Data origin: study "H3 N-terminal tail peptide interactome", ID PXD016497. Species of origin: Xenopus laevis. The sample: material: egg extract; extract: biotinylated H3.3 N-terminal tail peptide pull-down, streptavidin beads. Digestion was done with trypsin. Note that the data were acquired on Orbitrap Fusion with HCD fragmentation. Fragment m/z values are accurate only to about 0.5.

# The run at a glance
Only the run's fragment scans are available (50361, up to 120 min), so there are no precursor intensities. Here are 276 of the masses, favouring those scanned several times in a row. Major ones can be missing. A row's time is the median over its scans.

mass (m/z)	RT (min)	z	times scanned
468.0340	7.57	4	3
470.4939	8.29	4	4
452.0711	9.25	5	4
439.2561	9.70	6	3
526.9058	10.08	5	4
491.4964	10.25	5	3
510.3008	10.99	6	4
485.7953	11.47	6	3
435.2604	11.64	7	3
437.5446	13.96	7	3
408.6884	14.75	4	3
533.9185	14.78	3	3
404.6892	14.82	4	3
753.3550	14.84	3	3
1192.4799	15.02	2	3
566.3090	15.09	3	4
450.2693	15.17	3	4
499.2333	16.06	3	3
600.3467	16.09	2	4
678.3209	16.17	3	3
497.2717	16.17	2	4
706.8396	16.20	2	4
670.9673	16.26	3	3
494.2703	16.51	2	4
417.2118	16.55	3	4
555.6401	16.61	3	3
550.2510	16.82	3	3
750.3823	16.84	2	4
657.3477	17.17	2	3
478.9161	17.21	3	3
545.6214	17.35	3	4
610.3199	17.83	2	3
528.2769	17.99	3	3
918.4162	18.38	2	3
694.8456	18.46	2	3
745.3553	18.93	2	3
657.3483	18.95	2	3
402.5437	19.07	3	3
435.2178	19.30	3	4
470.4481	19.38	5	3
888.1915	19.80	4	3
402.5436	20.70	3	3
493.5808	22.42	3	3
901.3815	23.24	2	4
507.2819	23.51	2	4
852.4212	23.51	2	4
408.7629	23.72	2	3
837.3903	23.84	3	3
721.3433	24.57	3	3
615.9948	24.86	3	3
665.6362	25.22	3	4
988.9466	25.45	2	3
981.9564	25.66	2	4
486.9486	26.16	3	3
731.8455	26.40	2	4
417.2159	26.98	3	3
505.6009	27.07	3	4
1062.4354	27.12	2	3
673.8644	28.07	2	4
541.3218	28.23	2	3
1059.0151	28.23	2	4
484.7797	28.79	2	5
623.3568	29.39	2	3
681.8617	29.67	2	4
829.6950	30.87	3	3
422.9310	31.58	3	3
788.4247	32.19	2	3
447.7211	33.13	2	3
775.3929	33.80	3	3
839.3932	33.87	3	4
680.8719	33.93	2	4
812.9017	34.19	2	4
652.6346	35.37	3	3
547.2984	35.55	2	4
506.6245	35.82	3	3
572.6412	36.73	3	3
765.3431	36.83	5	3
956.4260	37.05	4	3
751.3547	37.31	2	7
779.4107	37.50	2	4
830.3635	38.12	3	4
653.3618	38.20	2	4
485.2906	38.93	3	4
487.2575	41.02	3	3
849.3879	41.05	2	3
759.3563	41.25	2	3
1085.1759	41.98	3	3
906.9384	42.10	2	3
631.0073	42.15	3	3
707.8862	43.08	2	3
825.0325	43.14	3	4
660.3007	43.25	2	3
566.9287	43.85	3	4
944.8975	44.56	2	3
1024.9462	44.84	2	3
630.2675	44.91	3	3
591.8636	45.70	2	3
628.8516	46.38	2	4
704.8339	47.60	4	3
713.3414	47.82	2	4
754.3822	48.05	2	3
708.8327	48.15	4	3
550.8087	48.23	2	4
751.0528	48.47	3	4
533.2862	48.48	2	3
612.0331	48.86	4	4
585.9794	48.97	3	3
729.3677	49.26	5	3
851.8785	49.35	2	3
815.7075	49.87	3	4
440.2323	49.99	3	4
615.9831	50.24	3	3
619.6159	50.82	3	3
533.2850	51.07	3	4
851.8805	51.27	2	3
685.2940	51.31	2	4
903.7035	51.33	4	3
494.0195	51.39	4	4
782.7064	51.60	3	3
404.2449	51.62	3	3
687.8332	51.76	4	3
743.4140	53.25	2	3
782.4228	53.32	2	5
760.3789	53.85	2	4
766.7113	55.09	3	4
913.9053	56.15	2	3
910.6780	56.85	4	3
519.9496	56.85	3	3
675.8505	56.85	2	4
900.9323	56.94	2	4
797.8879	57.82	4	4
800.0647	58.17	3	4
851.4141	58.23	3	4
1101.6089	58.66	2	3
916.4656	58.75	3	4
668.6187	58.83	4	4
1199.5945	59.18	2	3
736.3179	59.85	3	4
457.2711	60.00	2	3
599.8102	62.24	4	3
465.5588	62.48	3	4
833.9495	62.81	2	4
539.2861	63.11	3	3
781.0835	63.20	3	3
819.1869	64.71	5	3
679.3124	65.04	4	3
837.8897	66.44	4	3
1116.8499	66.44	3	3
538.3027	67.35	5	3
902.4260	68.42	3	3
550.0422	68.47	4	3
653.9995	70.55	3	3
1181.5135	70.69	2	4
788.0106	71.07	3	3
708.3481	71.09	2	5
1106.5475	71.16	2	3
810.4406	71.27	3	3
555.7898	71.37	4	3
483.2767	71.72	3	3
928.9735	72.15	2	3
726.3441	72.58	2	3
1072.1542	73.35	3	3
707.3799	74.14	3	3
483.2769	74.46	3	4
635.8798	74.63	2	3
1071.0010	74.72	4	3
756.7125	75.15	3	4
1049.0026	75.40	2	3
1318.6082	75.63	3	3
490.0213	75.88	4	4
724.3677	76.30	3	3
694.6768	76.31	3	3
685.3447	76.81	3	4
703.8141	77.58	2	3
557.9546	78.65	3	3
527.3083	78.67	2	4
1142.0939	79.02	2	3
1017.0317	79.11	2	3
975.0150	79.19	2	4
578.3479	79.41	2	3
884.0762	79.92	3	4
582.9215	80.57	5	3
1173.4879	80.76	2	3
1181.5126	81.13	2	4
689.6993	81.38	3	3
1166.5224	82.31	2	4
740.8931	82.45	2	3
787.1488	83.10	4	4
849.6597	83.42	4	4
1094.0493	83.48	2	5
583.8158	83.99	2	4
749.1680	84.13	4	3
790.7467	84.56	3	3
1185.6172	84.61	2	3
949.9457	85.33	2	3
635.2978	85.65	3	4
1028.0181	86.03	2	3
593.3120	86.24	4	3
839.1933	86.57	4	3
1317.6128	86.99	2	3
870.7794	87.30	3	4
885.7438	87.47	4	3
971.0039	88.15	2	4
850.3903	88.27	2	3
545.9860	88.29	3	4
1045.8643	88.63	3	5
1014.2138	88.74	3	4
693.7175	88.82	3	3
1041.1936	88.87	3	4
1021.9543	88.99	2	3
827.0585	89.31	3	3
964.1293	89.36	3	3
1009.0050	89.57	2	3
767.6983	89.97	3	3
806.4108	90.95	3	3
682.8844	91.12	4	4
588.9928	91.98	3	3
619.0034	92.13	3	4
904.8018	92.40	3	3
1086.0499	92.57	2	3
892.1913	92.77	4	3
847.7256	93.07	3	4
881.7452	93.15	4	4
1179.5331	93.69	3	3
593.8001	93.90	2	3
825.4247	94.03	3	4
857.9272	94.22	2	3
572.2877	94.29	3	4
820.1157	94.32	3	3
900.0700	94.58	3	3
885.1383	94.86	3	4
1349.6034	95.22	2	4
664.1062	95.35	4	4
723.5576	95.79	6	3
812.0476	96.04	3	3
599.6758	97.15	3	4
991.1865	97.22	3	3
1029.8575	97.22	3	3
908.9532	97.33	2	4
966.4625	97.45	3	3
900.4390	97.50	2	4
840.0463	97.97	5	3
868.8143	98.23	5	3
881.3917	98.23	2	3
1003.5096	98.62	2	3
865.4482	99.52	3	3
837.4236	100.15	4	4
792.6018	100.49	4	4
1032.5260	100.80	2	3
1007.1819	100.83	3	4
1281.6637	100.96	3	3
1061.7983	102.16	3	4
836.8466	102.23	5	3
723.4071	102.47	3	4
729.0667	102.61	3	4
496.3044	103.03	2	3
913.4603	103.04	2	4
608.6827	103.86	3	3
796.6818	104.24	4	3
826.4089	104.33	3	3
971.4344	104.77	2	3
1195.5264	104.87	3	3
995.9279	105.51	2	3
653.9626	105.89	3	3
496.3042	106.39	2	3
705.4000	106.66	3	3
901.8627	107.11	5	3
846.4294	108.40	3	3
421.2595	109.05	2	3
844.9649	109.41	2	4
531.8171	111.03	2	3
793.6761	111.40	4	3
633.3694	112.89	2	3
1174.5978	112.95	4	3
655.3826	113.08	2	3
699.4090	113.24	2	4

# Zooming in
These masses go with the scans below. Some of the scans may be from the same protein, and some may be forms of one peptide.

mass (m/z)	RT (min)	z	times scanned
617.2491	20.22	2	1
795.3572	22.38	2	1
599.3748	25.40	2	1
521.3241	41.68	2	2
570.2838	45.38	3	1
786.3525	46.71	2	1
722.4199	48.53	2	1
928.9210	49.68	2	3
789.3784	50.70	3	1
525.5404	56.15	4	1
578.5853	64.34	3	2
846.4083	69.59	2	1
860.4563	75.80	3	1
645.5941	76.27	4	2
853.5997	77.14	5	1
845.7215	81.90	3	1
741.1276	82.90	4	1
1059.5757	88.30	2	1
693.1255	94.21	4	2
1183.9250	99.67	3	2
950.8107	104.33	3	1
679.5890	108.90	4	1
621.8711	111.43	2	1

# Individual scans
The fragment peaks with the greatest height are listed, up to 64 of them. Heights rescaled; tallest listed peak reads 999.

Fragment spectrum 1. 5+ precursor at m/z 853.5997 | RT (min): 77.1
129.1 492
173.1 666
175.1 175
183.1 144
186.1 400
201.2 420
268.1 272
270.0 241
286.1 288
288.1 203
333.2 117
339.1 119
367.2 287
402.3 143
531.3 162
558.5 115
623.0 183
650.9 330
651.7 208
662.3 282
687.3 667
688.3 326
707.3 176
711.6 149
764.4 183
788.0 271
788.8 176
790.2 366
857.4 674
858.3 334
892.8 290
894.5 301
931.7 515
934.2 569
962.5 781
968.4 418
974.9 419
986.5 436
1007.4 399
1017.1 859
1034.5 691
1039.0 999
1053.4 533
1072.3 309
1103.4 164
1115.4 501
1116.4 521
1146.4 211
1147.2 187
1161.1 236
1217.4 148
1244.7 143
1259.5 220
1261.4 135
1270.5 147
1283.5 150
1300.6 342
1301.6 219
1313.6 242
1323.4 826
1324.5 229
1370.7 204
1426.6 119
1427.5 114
Interpretation: no reliable match

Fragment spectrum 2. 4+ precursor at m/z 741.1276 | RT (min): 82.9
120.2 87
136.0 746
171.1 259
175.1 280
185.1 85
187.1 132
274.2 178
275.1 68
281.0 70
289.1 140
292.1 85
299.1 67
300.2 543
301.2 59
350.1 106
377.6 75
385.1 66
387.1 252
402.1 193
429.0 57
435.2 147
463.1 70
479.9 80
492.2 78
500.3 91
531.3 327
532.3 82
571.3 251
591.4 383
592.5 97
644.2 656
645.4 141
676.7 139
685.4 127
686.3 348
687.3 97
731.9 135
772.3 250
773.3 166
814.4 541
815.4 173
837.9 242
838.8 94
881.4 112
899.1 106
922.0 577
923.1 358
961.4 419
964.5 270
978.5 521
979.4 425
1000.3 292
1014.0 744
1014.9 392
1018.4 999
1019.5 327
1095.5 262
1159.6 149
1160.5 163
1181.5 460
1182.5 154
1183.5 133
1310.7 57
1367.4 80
Interpretation: DEFAEDRIYRHLEPALAYQLELNR [almost certain]
Fragment matches: 175.1 = y1 | 289.1 = y2 | 402.1 = y3 | 531.3 = y4 | 644.2 = y5 | 772.3 = y6 | 463.1 = b4 | 837.9 = b13(2+) | 591.4 = b14(3+) | 922.0 = b15(2+) | 978.5 = b16(2+) | 1014.0 = b17(2+) | 1095.5 = b18(2+) | 1159.6 = b19(2+) | 385.1 = y3-17 | 435.2 = a4 | 120.2 = F immonium | 136.0 = Y immonium | 532.3 = y4 isotope | 645.4 = y5 isotope

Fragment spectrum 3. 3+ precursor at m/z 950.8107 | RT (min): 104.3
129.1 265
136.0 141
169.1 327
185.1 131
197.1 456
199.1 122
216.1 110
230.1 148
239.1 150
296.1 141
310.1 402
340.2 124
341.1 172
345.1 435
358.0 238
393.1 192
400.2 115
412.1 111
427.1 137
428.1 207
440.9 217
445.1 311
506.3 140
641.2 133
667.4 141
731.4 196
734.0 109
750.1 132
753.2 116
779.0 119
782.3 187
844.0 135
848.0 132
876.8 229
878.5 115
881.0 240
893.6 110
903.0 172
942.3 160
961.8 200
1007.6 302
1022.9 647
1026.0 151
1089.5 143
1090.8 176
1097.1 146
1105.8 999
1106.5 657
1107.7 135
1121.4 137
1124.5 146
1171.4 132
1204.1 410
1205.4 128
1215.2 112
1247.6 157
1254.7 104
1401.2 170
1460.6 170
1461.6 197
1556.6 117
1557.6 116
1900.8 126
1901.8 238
Interpretation: DNQSPVPVIPPMDPVDRQIEFMPTK [highly likely]
Fragment matches: 345.1 = y3 | 1460.6 = y12 | 1900.8 = y16 | 1007.6 = y17(2+) | 1105.8 = y19(2+) | 1204.1 = y21(2+) | 358.0 = b3 | 445.1 = b4 | 641.2 = b6 | 129.1 = y1-18 | 893.6 = y15-18(2+) | 340.2 = b3-18 | 341.1 = b3-17 | 427.1 = b4-18 | 428.1 = b4-17 | 230.1 = b2 or y2-18 | 1247.6 = y10-17 or y22(2+)

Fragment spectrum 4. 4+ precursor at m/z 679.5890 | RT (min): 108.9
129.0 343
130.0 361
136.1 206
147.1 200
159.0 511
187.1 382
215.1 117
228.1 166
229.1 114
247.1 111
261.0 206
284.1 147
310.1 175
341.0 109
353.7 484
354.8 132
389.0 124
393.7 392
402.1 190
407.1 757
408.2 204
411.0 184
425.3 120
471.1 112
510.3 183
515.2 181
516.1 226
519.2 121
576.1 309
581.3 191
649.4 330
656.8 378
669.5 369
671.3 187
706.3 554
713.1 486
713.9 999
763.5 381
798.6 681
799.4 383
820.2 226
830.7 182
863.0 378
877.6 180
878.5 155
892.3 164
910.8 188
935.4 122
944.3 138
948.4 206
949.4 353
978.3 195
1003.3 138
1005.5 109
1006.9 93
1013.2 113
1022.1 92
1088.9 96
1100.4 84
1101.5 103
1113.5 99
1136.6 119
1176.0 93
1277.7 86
Interpretation: IGLAEELRHMFQVAWNNPSDPYK [almost certain]
Fragment matches: 147.1 = y1 | 310.1 = y2 | 407.1 = y3 | 706.3 = y6 | 353.7 = y6(2+) | 820.2 = y7 | 284.1 = b3 | 510.3 = b9(2+) | 576.1 = b10(2+) | 649.4 = b11(2+) | 713.1 = b12(2+) | 798.6 = b14(2+) | 948.4 = b16(2+) | 1005.5 = b17(2+) | 129.0 = y1-18 | 136.1 = Y immonium | 159.0 = W immonium | 408.2 = y3 isotope

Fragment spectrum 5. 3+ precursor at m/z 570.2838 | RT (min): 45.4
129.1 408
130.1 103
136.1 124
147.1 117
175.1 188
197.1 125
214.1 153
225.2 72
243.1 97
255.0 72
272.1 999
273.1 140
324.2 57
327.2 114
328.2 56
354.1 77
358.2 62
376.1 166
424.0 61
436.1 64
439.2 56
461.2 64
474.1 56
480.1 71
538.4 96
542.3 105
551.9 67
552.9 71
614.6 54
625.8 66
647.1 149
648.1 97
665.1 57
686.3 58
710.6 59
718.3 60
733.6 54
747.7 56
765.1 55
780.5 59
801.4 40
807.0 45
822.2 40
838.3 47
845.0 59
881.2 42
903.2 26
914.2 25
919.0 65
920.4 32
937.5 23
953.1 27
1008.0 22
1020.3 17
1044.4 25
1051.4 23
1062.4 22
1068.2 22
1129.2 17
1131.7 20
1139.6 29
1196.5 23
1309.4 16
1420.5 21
Interpretation: QIEFM(ox)PTKAPYDPR [almost certain]
Fragment matches: 175.1 = y1 | 272.1 = y2 | 718.3 = y6 | 665.1 = b5 | 1062.4 = b9 | 255.0 = y2-17 | 225.2 = b2-17 | 354.1 = b3-17 | 214.1 = a2 | 647.1 = y5 or b5-18 | 136.1 = Y immonium

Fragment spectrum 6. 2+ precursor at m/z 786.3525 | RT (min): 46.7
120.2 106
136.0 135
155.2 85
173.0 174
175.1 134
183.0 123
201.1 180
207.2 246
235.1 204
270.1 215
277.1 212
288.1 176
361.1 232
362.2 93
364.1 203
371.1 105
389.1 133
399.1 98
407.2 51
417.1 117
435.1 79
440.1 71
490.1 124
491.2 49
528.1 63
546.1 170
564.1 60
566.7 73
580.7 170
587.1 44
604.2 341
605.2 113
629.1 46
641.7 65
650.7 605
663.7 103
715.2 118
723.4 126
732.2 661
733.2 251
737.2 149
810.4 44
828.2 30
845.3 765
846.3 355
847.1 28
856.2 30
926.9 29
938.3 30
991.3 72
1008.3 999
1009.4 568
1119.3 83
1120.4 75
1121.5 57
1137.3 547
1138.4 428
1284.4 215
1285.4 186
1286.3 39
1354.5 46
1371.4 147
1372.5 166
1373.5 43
Interpretation: EASFEYLQNEGER [almost certain]
Fragment matches: 175.1 = y1 | 361.1 = y3 | 490.1 = y4 | 604.2 = y5 | 732.2 = y6 | 845.3 = y7 | 1008.3 = y8 | 1137.3 = y9 | 1284.4 = y10 | 1371.4 = y11 | 201.1 = b2 | 288.1 = b3 | 435.1 = b4 | 564.1 = b5 | 587.1 = y5-17 | 715.2 = y6-17 | 828.2 = y7-17 | 991.3 = y8-17 | 1354.5 = y11-17 | 183.0 = b2-18 | 270.1 = b3-18 | 417.1 = b4-18 | 546.1 = b5-18 | 173.0 = a2 | 407.2 = a4 | 136.0 = Y immonium | 491.2 = y4 isotope | 605.2 = y5 isotope | 733.2 = y6 isotope | 846.3 = y7 isotope | 1009.4 = y8 isotope | 1138.4 = y9 isotope | 1285.4 = y10 isotope

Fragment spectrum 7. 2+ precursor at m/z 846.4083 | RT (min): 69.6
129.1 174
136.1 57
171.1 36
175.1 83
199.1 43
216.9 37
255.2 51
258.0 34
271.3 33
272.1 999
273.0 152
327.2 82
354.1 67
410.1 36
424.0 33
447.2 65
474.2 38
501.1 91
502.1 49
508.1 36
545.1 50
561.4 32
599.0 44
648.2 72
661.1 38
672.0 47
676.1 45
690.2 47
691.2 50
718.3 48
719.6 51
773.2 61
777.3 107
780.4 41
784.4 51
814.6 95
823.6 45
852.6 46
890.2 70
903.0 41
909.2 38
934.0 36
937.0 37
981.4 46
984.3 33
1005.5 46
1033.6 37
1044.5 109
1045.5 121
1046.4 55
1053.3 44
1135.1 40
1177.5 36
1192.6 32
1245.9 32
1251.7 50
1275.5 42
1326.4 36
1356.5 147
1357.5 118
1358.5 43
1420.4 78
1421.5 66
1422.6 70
Against scan 5, the neutral mass is about 17.03 Da lighter. Recurring here: that scan's y1, y2 and y6. Moved by the same mass: that scan's b5 to 648.2, b9 to 1045.5.
Interpretation: (pyro)-QIEFM(ox)PTKAPYDPR [almost certain]
Fragment matches: 175.1 = y1 | 272.1 = y2 | 718.3 = y6 | 474.2 = y8(2+) | 1044.5 = y9 | 354.1 = b3 | 501.1 = b4 | 648.2 = b5 | 1045.5 = b9 | 136.1 = Y immonium | 1046.4 = b9 isotope

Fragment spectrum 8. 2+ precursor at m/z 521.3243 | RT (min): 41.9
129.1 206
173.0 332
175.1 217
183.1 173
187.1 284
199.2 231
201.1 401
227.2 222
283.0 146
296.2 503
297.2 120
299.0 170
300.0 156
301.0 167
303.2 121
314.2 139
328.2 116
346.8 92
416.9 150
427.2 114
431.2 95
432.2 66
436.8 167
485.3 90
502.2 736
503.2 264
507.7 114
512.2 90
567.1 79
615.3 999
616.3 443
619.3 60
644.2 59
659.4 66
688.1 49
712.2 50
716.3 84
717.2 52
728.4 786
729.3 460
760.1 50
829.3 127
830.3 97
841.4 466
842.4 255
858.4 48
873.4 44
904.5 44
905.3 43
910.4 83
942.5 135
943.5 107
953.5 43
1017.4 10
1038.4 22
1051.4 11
Interpretation: VTILIAQQR [almost certain]
Fragment matches: 175.1 = y1 | 303.2 = y2 | 431.2 = y3 | 502.2 = y4 | 615.3 = y5 | 728.4 = y6 | 841.4 = y7 | 942.5 = y8 | 201.1 = b2 | 314.2 = b3 | 427.2 = b4 | 183.1 = b2-18 | 296.2 = b3-18 | 173.0 = a2 | 512.2 = p-18(2+) | 503.2 = y4 isotope | 616.3 = y5 isotope | 729.3 = y6 isotope | 842.4 = y7 isotope

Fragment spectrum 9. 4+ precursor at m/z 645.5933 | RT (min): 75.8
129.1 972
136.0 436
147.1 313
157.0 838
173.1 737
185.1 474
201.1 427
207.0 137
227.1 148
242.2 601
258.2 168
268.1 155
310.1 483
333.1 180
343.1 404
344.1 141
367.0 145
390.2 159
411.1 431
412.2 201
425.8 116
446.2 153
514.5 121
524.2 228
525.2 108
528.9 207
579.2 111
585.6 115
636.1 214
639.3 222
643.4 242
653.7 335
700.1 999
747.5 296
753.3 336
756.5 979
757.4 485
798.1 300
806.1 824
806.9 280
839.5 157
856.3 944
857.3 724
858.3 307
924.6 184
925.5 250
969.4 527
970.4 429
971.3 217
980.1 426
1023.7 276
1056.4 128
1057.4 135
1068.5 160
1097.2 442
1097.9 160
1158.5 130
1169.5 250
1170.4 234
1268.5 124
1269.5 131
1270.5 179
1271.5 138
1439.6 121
Interpretation: LKTPEYPNGREIIVICNDITYK [almost certain]
Fragment matches: 147.1 = y1 | 310.1 = y2 | 411.1 = y3 | 524.2 = y4 | 639.3 = y5 | 753.3 = y6 | 856.3 = y7 | 969.4 = y8 | 1068.5 = y9 | 924.6 = y16(2+) | 1169.5 = y20(2+) | 242.2 = b2 | 343.1 = b3 | 367.0 = b6(2+) | 579.2 = b10(2+) | 643.4 = b11(2+) | 700.1 = b12(2+) | 756.5 = b13(2+) | 806.1 = b14(2+) | 129.1 = y1-18 | 1268.5 = b11-17 | 747.5 = b13-18(2+) | 136.0 = Y immonium | 525.2 = y4 isotope

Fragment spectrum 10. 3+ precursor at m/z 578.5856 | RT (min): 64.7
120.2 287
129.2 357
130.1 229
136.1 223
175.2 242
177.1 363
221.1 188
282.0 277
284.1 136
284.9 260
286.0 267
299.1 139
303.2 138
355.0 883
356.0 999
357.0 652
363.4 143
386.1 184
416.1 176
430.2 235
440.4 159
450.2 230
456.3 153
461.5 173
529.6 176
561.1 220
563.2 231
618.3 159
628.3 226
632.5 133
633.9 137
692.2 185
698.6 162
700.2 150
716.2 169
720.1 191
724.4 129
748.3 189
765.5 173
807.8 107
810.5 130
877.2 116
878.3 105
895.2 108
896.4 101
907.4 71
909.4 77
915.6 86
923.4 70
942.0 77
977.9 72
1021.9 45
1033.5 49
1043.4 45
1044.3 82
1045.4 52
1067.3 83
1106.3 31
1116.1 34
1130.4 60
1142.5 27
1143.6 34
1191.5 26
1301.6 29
Interpretation: GFFDHGSFM(ox)EIM(ox)QR [almost certain]
Fragment matches: 175.2 = y1 | 303.2 = y2 | 450.2 = y3 | 563.2 = y4 | 1130.4 = y9 | 461.5 = y11(3+) | 765.5 = y12(2+) | 748.3 = b7 | 895.2 = b8 | 716.2 = b12(2+) | 633.9 = b11-18(2+) | 177.1 = a2 | 692.2 = y5 or y11(2+) | 120.2 = F immonium

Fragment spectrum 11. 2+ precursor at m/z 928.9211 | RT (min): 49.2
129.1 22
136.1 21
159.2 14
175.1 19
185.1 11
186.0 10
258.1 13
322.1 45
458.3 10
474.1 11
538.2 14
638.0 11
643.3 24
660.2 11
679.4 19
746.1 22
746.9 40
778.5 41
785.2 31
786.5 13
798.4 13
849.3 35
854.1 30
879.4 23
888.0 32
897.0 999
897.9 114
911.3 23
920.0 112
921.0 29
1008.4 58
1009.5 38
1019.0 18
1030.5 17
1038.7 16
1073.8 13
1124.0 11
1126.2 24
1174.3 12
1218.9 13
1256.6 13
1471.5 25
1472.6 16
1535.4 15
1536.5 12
Interpretation: SVDRM(ox)EDEELVSEFR [highly likely]
Fragment matches: 175.1 = y1 | 322.1 = y2 | 538.2 = y4 | 879.4 = y7 | 1008.4 = y8 | 778.5 = y12(2+) | 849.3 = b7 | 920.0 = p-18(2+) | 1009.5 = y8 isotope

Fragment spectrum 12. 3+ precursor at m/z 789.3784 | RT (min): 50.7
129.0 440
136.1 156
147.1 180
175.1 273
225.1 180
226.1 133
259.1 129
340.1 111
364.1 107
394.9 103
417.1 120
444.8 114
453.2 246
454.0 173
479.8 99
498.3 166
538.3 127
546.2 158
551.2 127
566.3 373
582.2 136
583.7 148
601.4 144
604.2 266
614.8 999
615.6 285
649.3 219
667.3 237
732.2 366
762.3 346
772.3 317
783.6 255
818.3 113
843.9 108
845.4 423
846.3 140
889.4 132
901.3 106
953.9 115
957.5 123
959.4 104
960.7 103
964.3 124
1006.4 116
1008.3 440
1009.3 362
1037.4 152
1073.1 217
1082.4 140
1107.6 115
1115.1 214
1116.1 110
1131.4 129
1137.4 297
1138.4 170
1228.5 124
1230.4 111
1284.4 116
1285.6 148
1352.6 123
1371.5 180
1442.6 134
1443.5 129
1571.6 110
Relative to scan 6, this peptide measures about 794.42 Da heavier. The peaks in common include scan 6's y1, y5, y6, y7, y8, y9, y10 and y11. Shifted by that mass: scan 6's b3 to 1082.4 (b10 here).
Interpretation: HSDLITKEASFEYLQNEGER [almost certain]
Fragment matches: 175.1 = y1 | 604.2 = y5 | 732.2 = y6 | 845.4 = y7 | 1008.3 = y8 | 1137.4 = y9 | 1284.4 = y10 | 1371.5 = y11 | 1442.6 = y12 | 1571.6 = y13 | 901.3 = y15(2+) | 957.5 = y16(2+) | 1115.1 = y19(2+) | 225.1 = b2 | 340.1 = b3 | 453.2 = b4 | 566.3 = b5 | 667.3 = b6 | 498.3 = b9(2+) | 1082.4 = b10 | 615.6 = b11(2+) | 818.3 = b14(2+) | 649.3 = b6-18 | 538.3 = a5 | 783.6 = p-18(3+) | 136.1 = Y immonium | 846.3 = y7 isotope | 1138.4 = y9 isotope | 1443.5 = y12 isotope

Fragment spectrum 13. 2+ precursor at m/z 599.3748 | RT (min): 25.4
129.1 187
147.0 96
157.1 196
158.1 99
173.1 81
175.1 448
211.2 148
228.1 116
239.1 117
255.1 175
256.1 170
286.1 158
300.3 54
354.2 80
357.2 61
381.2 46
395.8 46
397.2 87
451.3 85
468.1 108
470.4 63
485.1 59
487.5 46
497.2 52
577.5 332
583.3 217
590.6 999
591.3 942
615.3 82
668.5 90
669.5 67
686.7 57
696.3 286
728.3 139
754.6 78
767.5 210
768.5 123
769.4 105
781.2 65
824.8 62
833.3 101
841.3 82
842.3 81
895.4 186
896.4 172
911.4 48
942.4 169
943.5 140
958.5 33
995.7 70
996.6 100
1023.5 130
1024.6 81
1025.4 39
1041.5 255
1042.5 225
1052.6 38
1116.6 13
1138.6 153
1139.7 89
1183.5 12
Relative to scan 8, the neutral mass is about 156.10 Da heavier. Shared peaks include scan 8's y1, y5, y6, y7 and y8. Moved by the same mass: scan 8's b2 to 357.2 (b3 here), b3 to 470.4 (b4 here), b4 to 583.3 (b5 here).
Interpretation: RVTILIAQQR [almost certain]
Fragment matches: 175.1 = y1 | 615.3 = y5 | 728.3 = y6 | 841.3 = y7 | 942.4 = y8 | 1041.5 = y9 | 256.1 = b2 | 357.2 = b3 | 470.4 = b4 | 583.3 = b5 | 696.3 = b6 | 767.5 = b7 | 895.4 = b8 | 1023.5 = b9 | 157.1 = y1-18 | 286.1 = y2-17 | 485.1 = y4-17 | 239.1 = b2-17 | 129.1 = a1 | 228.1 = a2 | 590.6 = p-18(2+) | 591.3 = p-17(2+) | 768.5 = b7 isotope | 1024.6 = b9 isotope

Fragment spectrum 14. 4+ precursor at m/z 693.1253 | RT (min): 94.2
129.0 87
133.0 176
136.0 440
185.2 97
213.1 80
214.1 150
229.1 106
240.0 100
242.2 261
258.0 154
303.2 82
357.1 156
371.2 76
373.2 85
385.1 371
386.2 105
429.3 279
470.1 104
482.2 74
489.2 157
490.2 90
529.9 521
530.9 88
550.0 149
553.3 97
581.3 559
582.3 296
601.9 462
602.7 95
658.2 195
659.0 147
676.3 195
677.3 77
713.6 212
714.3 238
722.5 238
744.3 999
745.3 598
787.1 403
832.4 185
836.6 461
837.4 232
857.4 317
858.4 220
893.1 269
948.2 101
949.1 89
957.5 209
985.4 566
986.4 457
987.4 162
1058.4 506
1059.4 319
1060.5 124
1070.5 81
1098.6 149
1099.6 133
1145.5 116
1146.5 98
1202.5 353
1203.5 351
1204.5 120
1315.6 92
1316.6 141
Interpretation: RIDPVYIQIVEQLGSPELTEGERK [almost certain]
Fragment matches: 303.2 = y2 | 489.2 = y4 | 832.4 = y7 | 1058.4 = y9 | 529.9 = y9(2+) | 1145.5 = y10 | 1202.5 = y11 | 601.9 = y11(2+) | 1315.6 = y12 | 658.2 = y12(2+) | 722.5 = y13(2+) | 787.1 = y14(2+) | 836.6 = y15(2+) | 893.1 = y16(2+) | 385.1 = b3 | 482.2 = b4 | 581.3 = b5 | 744.3 = b6 | 857.4 = b7 | 429.3 = b7(2+) | 985.4 = b8 | 1098.6 = b9 | 550.0 = b9(2+) | 357.1 = a3 | 553.3 = a5 | 1070.5 = a9 | 129.0 = a1 or y1-18 | 136.0 = Y immonium | 386.2 = b3 isotope | 745.3 = b6 isotope | 858.4 = b7 isotope | 1059.4 = y9 isotope | 1146.5 = y10 isotope

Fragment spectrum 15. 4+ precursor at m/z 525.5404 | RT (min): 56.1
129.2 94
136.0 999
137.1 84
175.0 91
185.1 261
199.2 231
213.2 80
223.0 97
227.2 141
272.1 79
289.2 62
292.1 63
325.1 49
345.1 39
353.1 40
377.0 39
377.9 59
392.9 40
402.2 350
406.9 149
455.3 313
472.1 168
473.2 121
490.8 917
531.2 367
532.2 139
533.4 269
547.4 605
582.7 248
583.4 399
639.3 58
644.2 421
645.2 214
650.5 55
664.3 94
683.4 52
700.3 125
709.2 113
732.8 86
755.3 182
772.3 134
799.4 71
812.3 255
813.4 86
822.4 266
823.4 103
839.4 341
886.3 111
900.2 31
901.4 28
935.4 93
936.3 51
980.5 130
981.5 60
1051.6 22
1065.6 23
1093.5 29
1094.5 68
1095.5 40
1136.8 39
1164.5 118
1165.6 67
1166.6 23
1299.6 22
Relative to scan 2, this peptide measures about 862.35 Da lighter. The peaks in common include that scan's y1, y2, y3, y4, y5 and y6. Moved by the same mass, divided by the ion's charge: that scan's b13(2+) to 406.9 (b6(2+) here), b15(2+) to 490.8 (b8(2+) here), b16(2+) to 547.4 (b9(2+) here), b17(2+) to 582.7 (b10(2+) here), b18(2+) to 664.3 (b11(2+) here).
Interpretation: IYRHLEPALAYQLELNR [almost certain]
Fragment matches: 175.0 = y1 | 289.2 = y2 | 402.2 = y3 | 531.2 = y4 | 644.2 = y5 | 772.3 = y6 | 935.4 = y7 | 709.2 = y12(2+) | 683.4 = b5 | 812.3 = b6 | 406.9 = b6(2+) | 455.3 = b7(2+) | 980.5 = b8 | 490.8 = b8(2+) | 1093.5 = b9 | 547.4 = b9(2+) | 1164.5 = b10 | 582.7 = b10(2+) | 664.3 = b11(2+) | 272.1 = y2-17 | 755.3 = y6-17 | 700.3 = y12-17(2+) or y12-18(2+) | 136.0 = Y immonium | 532.2 = y4 isotope | 645.2 = y5 isotope | 813.4 = b6 isotope | 936.3 = y7 isotope | 981.5 = b8 isotope | 1165.6 = b10 isotope

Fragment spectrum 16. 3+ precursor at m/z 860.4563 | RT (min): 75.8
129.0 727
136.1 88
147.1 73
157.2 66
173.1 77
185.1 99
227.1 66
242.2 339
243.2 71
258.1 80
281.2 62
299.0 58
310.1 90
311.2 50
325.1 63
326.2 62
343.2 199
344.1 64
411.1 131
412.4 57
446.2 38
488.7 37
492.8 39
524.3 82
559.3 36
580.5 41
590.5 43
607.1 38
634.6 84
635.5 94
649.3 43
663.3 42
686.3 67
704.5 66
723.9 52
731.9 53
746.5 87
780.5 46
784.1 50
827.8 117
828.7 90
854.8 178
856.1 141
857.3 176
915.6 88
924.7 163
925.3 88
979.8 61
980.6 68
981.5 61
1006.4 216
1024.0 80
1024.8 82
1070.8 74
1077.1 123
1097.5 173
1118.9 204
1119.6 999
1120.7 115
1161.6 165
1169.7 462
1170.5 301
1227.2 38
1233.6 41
Same neutral mass as scan 9, in a different charge state and at about the same time. The peaks in common include scan 9's b2, b3, y1, y2, y3, y4, y16(2+) and y20(2+).
Interpretation: LKTPEYPNGREIIVICNDITYK [almost certain]
Fragment matches: 147.1 = y1 | 310.1 = y2 | 411.1 = y3 | 524.3 = y4 | 924.7 = y16(2+) | 1006.4 = y17(2+) | 1118.9 = y19(2+) | 746.5 = y19(3+) | 1169.7 = y20(2+) | 1233.6 = y21(2+) | 242.2 = b2 | 343.2 = b3 | 129.0 = y1-18 | 915.6 = y16-18(2+) | 325.1 = b3-18 | 925.3 = b8-18 | 136.1 = Y immonium

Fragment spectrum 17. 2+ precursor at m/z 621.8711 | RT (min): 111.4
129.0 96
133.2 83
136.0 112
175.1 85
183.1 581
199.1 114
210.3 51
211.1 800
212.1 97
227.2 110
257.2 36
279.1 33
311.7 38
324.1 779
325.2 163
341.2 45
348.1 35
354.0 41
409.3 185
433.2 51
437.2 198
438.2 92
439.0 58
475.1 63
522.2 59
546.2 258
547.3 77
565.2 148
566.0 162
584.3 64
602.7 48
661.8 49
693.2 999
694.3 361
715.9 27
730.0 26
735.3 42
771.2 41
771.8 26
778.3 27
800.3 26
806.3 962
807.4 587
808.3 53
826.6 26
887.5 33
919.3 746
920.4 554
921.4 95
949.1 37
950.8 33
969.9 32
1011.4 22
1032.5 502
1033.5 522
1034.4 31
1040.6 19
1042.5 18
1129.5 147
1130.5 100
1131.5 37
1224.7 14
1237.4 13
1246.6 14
Interpretation: LPLLIFANWR [almost certain]
Fragment matches: 175.1 = y1 | 475.1 = y3 | 546.2 = y4 | 693.2 = y5 | 806.3 = y6 | 919.3 = y7 | 1032.5 = y8 | 1129.5 = y9 | 565.2 = y9(2+) | 211.1 = b2 | 324.1 = b3 | 437.2 = b4 | 183.1 = a2 | 409.3 = a4 | 522.2 = a5 | 547.3 = y4 isotope | 694.3 = y5 isotope | 807.4 = y6 isotope | 920.4 = y7 isotope | 1130.5 = y9 isotope

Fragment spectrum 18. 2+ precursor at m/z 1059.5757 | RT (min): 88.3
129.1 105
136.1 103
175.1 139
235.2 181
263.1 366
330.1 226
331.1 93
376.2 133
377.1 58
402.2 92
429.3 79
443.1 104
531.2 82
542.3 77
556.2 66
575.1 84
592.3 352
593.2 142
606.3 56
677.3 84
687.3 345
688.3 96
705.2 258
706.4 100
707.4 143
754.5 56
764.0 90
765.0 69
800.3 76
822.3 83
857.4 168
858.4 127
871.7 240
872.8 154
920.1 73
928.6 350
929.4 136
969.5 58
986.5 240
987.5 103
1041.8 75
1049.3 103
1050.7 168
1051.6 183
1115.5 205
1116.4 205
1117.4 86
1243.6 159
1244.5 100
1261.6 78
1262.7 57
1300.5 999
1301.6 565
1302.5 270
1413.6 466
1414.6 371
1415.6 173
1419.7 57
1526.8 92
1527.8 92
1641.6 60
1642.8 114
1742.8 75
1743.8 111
Interpretation: YVLTDIIGKEEGIGVENLR [almost certain]
Fragment matches: 175.1 = y1 | 402.2 = y3 | 531.2 = y4 | 687.3 = y6 | 986.5 = y9 | 1115.5 = y10 | 1243.6 = y11 | 1300.5 = y12 | 1413.6 = y13 | 1526.8 = y14 | 764.0 = y14(2+) | 1742.8 = y16 | 928.6 = y17(2+) | 263.1 = b2 | 376.2 = b3 | 592.3 = b5 | 705.2 = b6 | 1261.6 = b11 | 969.5 = y9-17 | 235.2 = a2 | 677.3 = a6 | 707.4 = y13(2+) or b13-18(2+) | 857.4 = y8 or b8-18 | 1050.7 = p-18(2+) | 593.2 = b5 isotope | 688.3 = y6 isotope | 987.5 = y9 isotope | 1244.5 = y11 isotope | 1262.7 = b11 isotope | 1301.6 = y12 isotope | 1414.6 = y13 isotope | 1527.8 = y14 isotope

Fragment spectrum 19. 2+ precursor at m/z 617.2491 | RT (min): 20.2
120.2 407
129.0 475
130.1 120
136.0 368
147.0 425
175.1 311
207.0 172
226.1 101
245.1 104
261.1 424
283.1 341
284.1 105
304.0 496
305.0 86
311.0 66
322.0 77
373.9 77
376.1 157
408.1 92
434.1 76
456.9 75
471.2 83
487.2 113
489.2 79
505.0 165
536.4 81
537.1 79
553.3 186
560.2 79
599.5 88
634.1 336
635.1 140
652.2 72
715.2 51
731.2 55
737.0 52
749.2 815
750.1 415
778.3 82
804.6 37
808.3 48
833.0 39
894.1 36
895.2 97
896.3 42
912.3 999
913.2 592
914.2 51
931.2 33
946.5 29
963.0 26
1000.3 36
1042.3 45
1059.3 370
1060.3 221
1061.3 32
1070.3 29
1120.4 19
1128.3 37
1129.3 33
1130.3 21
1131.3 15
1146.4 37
Interpretation: SSFYDEEDNK [almost certain]
Fragment matches: 261.1 = y2 | 376.1 = y3 | 505.0 = y4 | 634.1 = y5 | 749.2 = y6 | 912.3 = y7 | 1059.3 = y8 | 1146.4 = y9 | 175.1 = b2 | 322.0 = b3 | 129.0 = y1-18 | 487.2 = y4-18 | 731.2 = y6-18 | 895.2 = y7-17 | 1042.3 = y8-17 | 1128.3 = y9-18 | 304.0 = b3-18 | 1070.3 = b9-17 | 147.0 = y1 or a2 | 136.0 = Y immonium | 635.1 = y5 isotope | 750.1 = y6 isotope | 896.3 = y7-17 isotope | 913.2 = y7 isotope | 1060.3 = y8 isotope

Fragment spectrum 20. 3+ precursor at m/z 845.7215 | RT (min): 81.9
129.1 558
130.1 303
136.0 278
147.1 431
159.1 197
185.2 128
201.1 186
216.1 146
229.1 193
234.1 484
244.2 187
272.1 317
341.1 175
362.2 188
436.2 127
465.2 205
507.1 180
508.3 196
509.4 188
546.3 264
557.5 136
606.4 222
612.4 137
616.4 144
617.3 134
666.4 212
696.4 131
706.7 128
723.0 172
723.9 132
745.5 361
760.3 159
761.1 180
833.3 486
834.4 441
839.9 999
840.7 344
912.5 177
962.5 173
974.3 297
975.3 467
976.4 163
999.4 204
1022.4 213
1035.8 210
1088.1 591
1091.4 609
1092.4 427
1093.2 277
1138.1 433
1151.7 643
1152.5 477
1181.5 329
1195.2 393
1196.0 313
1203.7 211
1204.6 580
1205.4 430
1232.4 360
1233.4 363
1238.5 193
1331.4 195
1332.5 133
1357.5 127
Interpretation: SVDRMEDEELVSEFRTFCQSK [almost certain]
Fragment matches: 147.1 = y1 | 234.1 = y2 | 362.2 = y3 | 465.2 = y4 | 612.4 = y5 | 666.4 = y11(2+) | 723.0 = y12(2+) | 974.3 = y16(2+) | 745.5 = y18(3+) | 833.3 = b7 | 1091.4 = b9 | 546.3 = b9(2+) | 1204.6 = b10 | 760.3 = b13(2+) | 1035.8 = b17(2+) | 1151.7 = b19(2+) | 1195.2 = b20(2+) | 129.1 = y1-18 | 216.1 = y2-18 | 999.4 = y8-17 | 159.1 = a2 | 962.5 = b16(2+) or b8 | 839.9 = p-18(3+) | 1092.4 = b9 isotope | 1205.4 = b10 isotope

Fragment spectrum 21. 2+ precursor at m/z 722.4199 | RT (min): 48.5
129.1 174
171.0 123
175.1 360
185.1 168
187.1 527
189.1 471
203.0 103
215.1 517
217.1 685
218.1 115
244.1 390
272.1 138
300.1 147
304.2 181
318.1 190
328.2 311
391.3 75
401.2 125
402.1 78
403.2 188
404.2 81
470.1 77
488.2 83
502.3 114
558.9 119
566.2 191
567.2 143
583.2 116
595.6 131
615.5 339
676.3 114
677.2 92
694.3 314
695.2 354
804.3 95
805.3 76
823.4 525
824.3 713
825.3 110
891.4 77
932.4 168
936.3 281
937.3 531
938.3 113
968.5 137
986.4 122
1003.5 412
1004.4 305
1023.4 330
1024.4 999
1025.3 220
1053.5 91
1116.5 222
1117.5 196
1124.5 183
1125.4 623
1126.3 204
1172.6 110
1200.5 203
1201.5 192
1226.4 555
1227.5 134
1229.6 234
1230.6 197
Interpretation: TILIAQQREFPK [almost certain]
Fragment matches: 244.1 = y2 | 391.3 = y3 | 676.3 = y5 | 804.3 = y6 | 403.2 = y6(2+) | 932.4 = y7 | 1003.5 = y8 | 1116.5 = y9 | 558.9 = y9(2+) | 1229.6 = y10 | 615.5 = y10(2+) | 215.1 = b2 | 328.2 = b3 | 1053.5 = b9 | 1200.5 = b10 | 129.1 = y1-18 | 187.1 = a2 | 300.1 = a3 | 502.3 = y8(2+) or y4-18 | 1004.4 = y8 isotope | 1117.5 = y9 isotope | 1201.5 = b10 isotope | 1230.6 = y10 isotope

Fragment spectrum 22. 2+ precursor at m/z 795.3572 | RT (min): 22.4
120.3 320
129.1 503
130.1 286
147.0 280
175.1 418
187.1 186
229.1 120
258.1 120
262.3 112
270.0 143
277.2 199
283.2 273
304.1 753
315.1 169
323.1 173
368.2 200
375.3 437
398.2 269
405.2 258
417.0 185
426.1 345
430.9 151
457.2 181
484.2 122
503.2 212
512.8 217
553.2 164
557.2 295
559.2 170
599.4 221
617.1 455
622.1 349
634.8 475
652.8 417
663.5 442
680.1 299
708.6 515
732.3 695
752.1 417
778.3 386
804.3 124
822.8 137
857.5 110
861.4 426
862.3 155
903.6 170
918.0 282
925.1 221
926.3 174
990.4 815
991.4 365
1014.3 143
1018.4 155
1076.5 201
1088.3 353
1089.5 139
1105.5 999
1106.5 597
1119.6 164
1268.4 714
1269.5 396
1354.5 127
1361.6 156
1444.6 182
Against scan 19, the neutral mass is about 356.22 Da heavier. Shifted by that mass: scan 19's y2 to 617.1 (y5 here), y3 to 732.3 (y6 here), y4 to 861.4 (y7 here), y5 to 990.4 (y8 here), y6 to 1105.5 (y9 here).
Interpretation: SSFYDEEDNKSIR [almost certain]
Fragment matches: 375.3 = y3 | 503.2 = y4 | 617.1 = y5 | 732.3 = y6 | 861.4 = y7 | 990.4 = y8 | 1105.5 = y9 | 553.2 = y9(2+) | 1268.4 = y10 | 634.8 = y10(2+) | 752.1 = y12(2+) | 599.4 = y5-18 | 304.1 = b3-18 | 147.0 = a2 | 457.2 = a4 | 175.1 = y1 or b2 | 708.6 = y11(2+) or b12(2+) | 862.3 = y7 isotope | 991.4 = y8 isotope | 1106.5 = y9 isotope | 1269.5 = y10 isotope

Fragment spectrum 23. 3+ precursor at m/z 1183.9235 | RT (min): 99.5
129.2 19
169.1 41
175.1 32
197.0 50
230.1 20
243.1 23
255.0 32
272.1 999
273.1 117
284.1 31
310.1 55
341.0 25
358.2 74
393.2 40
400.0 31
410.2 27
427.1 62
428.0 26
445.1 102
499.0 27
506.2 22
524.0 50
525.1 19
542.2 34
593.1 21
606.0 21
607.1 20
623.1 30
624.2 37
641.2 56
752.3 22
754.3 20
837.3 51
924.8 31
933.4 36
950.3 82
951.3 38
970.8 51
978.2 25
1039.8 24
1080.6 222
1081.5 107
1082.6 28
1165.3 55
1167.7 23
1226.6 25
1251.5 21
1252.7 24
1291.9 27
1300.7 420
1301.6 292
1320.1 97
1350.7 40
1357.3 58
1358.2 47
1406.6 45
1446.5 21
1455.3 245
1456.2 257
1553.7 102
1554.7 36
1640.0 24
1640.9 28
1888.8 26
Compared with scan 3, the neutral mass is about 699.34 Da heavier. The peaks in common include scan 3's b3, b4 and b6. Moved by the same mass, divided by the ion's charge: scan 3's y17(2+) to 1357.3 (y23(2+) here), y19(2+) to 1455.3 (y25(2+) here), y21(2+) to 1553.7 (y27(2+) here).
Interpretation: DNQSPVPVIPPMDPVDRQIEFMPTKAPYDPR [highly likely]
Fragment matches: 175.1 = y1 | 272.1 = y2 | 1080.6 = y18(2+) | 1300.7 = y22(2+) | 1357.3 = y23(2+) | 1406.6 = y24(2+) | 1455.3 = y25(2+) | 1553.7 = y27(2+) | 230.1 = b2 | 358.2 = b3 | 445.1 = b4 | 542.2 = b5 | 641.2 = b6 | 837.3 = b8 | 950.3 = b9 | 1640.0 = b29(2+) | 255.0 = y2-17 | 341.0 = b3-17 | 427.1 = b4-18 | 623.1 = b6-18 | 624.2 = b6-17 | 933.4 = b9-17 | 951.3 = b9 isotope

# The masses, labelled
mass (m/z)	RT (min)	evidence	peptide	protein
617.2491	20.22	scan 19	SSFYDEEDNK	acetyl-CoA carboxylase (A0A1L8HZX3)
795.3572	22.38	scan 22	SSFYDEEDNKSIR	acetyl-CoA carboxylase (A0A1L8HZX3)
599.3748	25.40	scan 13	RVTILIAQQR	acetyl-CoA carboxylase (A0A1L8HZX3)
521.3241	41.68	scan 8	VTILIAQQR	acetyl-CoA carboxylase (A0A1L8HZX3)
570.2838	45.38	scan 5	QIEFM(ox)PTKAPYDPR	acetyl-CoA carboxylase (A0A1L8HZX3)
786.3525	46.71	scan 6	EASFEYLQNEGER	acetyl-CoA carboxylase (A0A1L8HZX3)
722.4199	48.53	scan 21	TILIAQQREFPK	acetyl-CoA carboxylase (A0A1L8HZX3)
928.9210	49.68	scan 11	SVDRM(ox)EDEELVSEFR	acetyl-CoA carboxylase (A0A1L8HZX3)
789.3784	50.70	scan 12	HSDLITKEASFEYLQNEGER	acetyl-CoA carboxylase (A0A1L8HZX3)
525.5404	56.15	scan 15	IYRHLEPALAYQLELNR	acetyl-CoA carboxylase (A0A1L8HZX3)
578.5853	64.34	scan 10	GFFDHGSFM(ox)EIM(ox)QR	acetyl-CoA carboxylase (A0A1L8HZX3)
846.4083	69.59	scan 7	(pyro)-QIEFM(ox)PTKAPYDPR	acetyl-CoA carboxylase (A0A1L8HZX3)
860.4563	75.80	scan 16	LKTPEYPNGREIIVICNDITYK	acetyl-CoA carboxylase (A0A1L8HZX3)
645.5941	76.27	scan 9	LKTPEYPNGREIIVICNDITYK	acetyl-CoA carboxylase (A0A1L8HZX3)
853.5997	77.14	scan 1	unknown	-
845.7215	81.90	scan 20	SVDRMEDEELVSEFRTFCQSK	acetyl-CoA carboxylase (A0A1L8HZX3)
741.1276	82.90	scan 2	DEFAEDRIYRHLEPALAYQLELNR	acetyl-CoA carboxylase (A0A1L8HZX3)
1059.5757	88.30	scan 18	YVLTDIIGKEEGIGVENLR	acetyl-CoA carboxylase (A0A1L8HZX3)
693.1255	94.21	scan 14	RIDPVYIQIVEQLGSPELTEGERK	acetyl-CoA carboxylase (A0A1L8HZX3)
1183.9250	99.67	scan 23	DNQSPVPVIPPMDPVDRQIEFMPTKAPYDPR	acetyl-CoA carboxylase (A0A1L8HZX3)
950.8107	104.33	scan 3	DNQSPVPVIPPMDPVDRQIEFMPTK	acetyl-CoA carboxylase (A0A1L8HZX3)
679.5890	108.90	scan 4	IGLAEELRHMFQVAWNNPSDPYK	acetyl-CoA carboxylase (A0A1L8HZX3)
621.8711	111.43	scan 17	LPLLIFANWR	acetyl-CoA carboxylase (A0A1L8HZX3)

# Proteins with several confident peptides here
- Scans 2, 3, 4, 5, 6, 7, 8, 9, 10, 11, 12, 13, 14, 15, 16, 17, 18, 19, 20, 21, 22 and 23: 20 peptides of acetyl-CoA carboxylase (LOC108715603, A0A1L8HZX3). These scans cover residues 1372-1384, 1397-1417, 1428-1441, 1449-1472, 1516-1535, 1745-1766, 1803-1825, 1859-1877, 1984-2014, 2032-2045, 2117-2126 and 2218-2241 of its 2426 residues.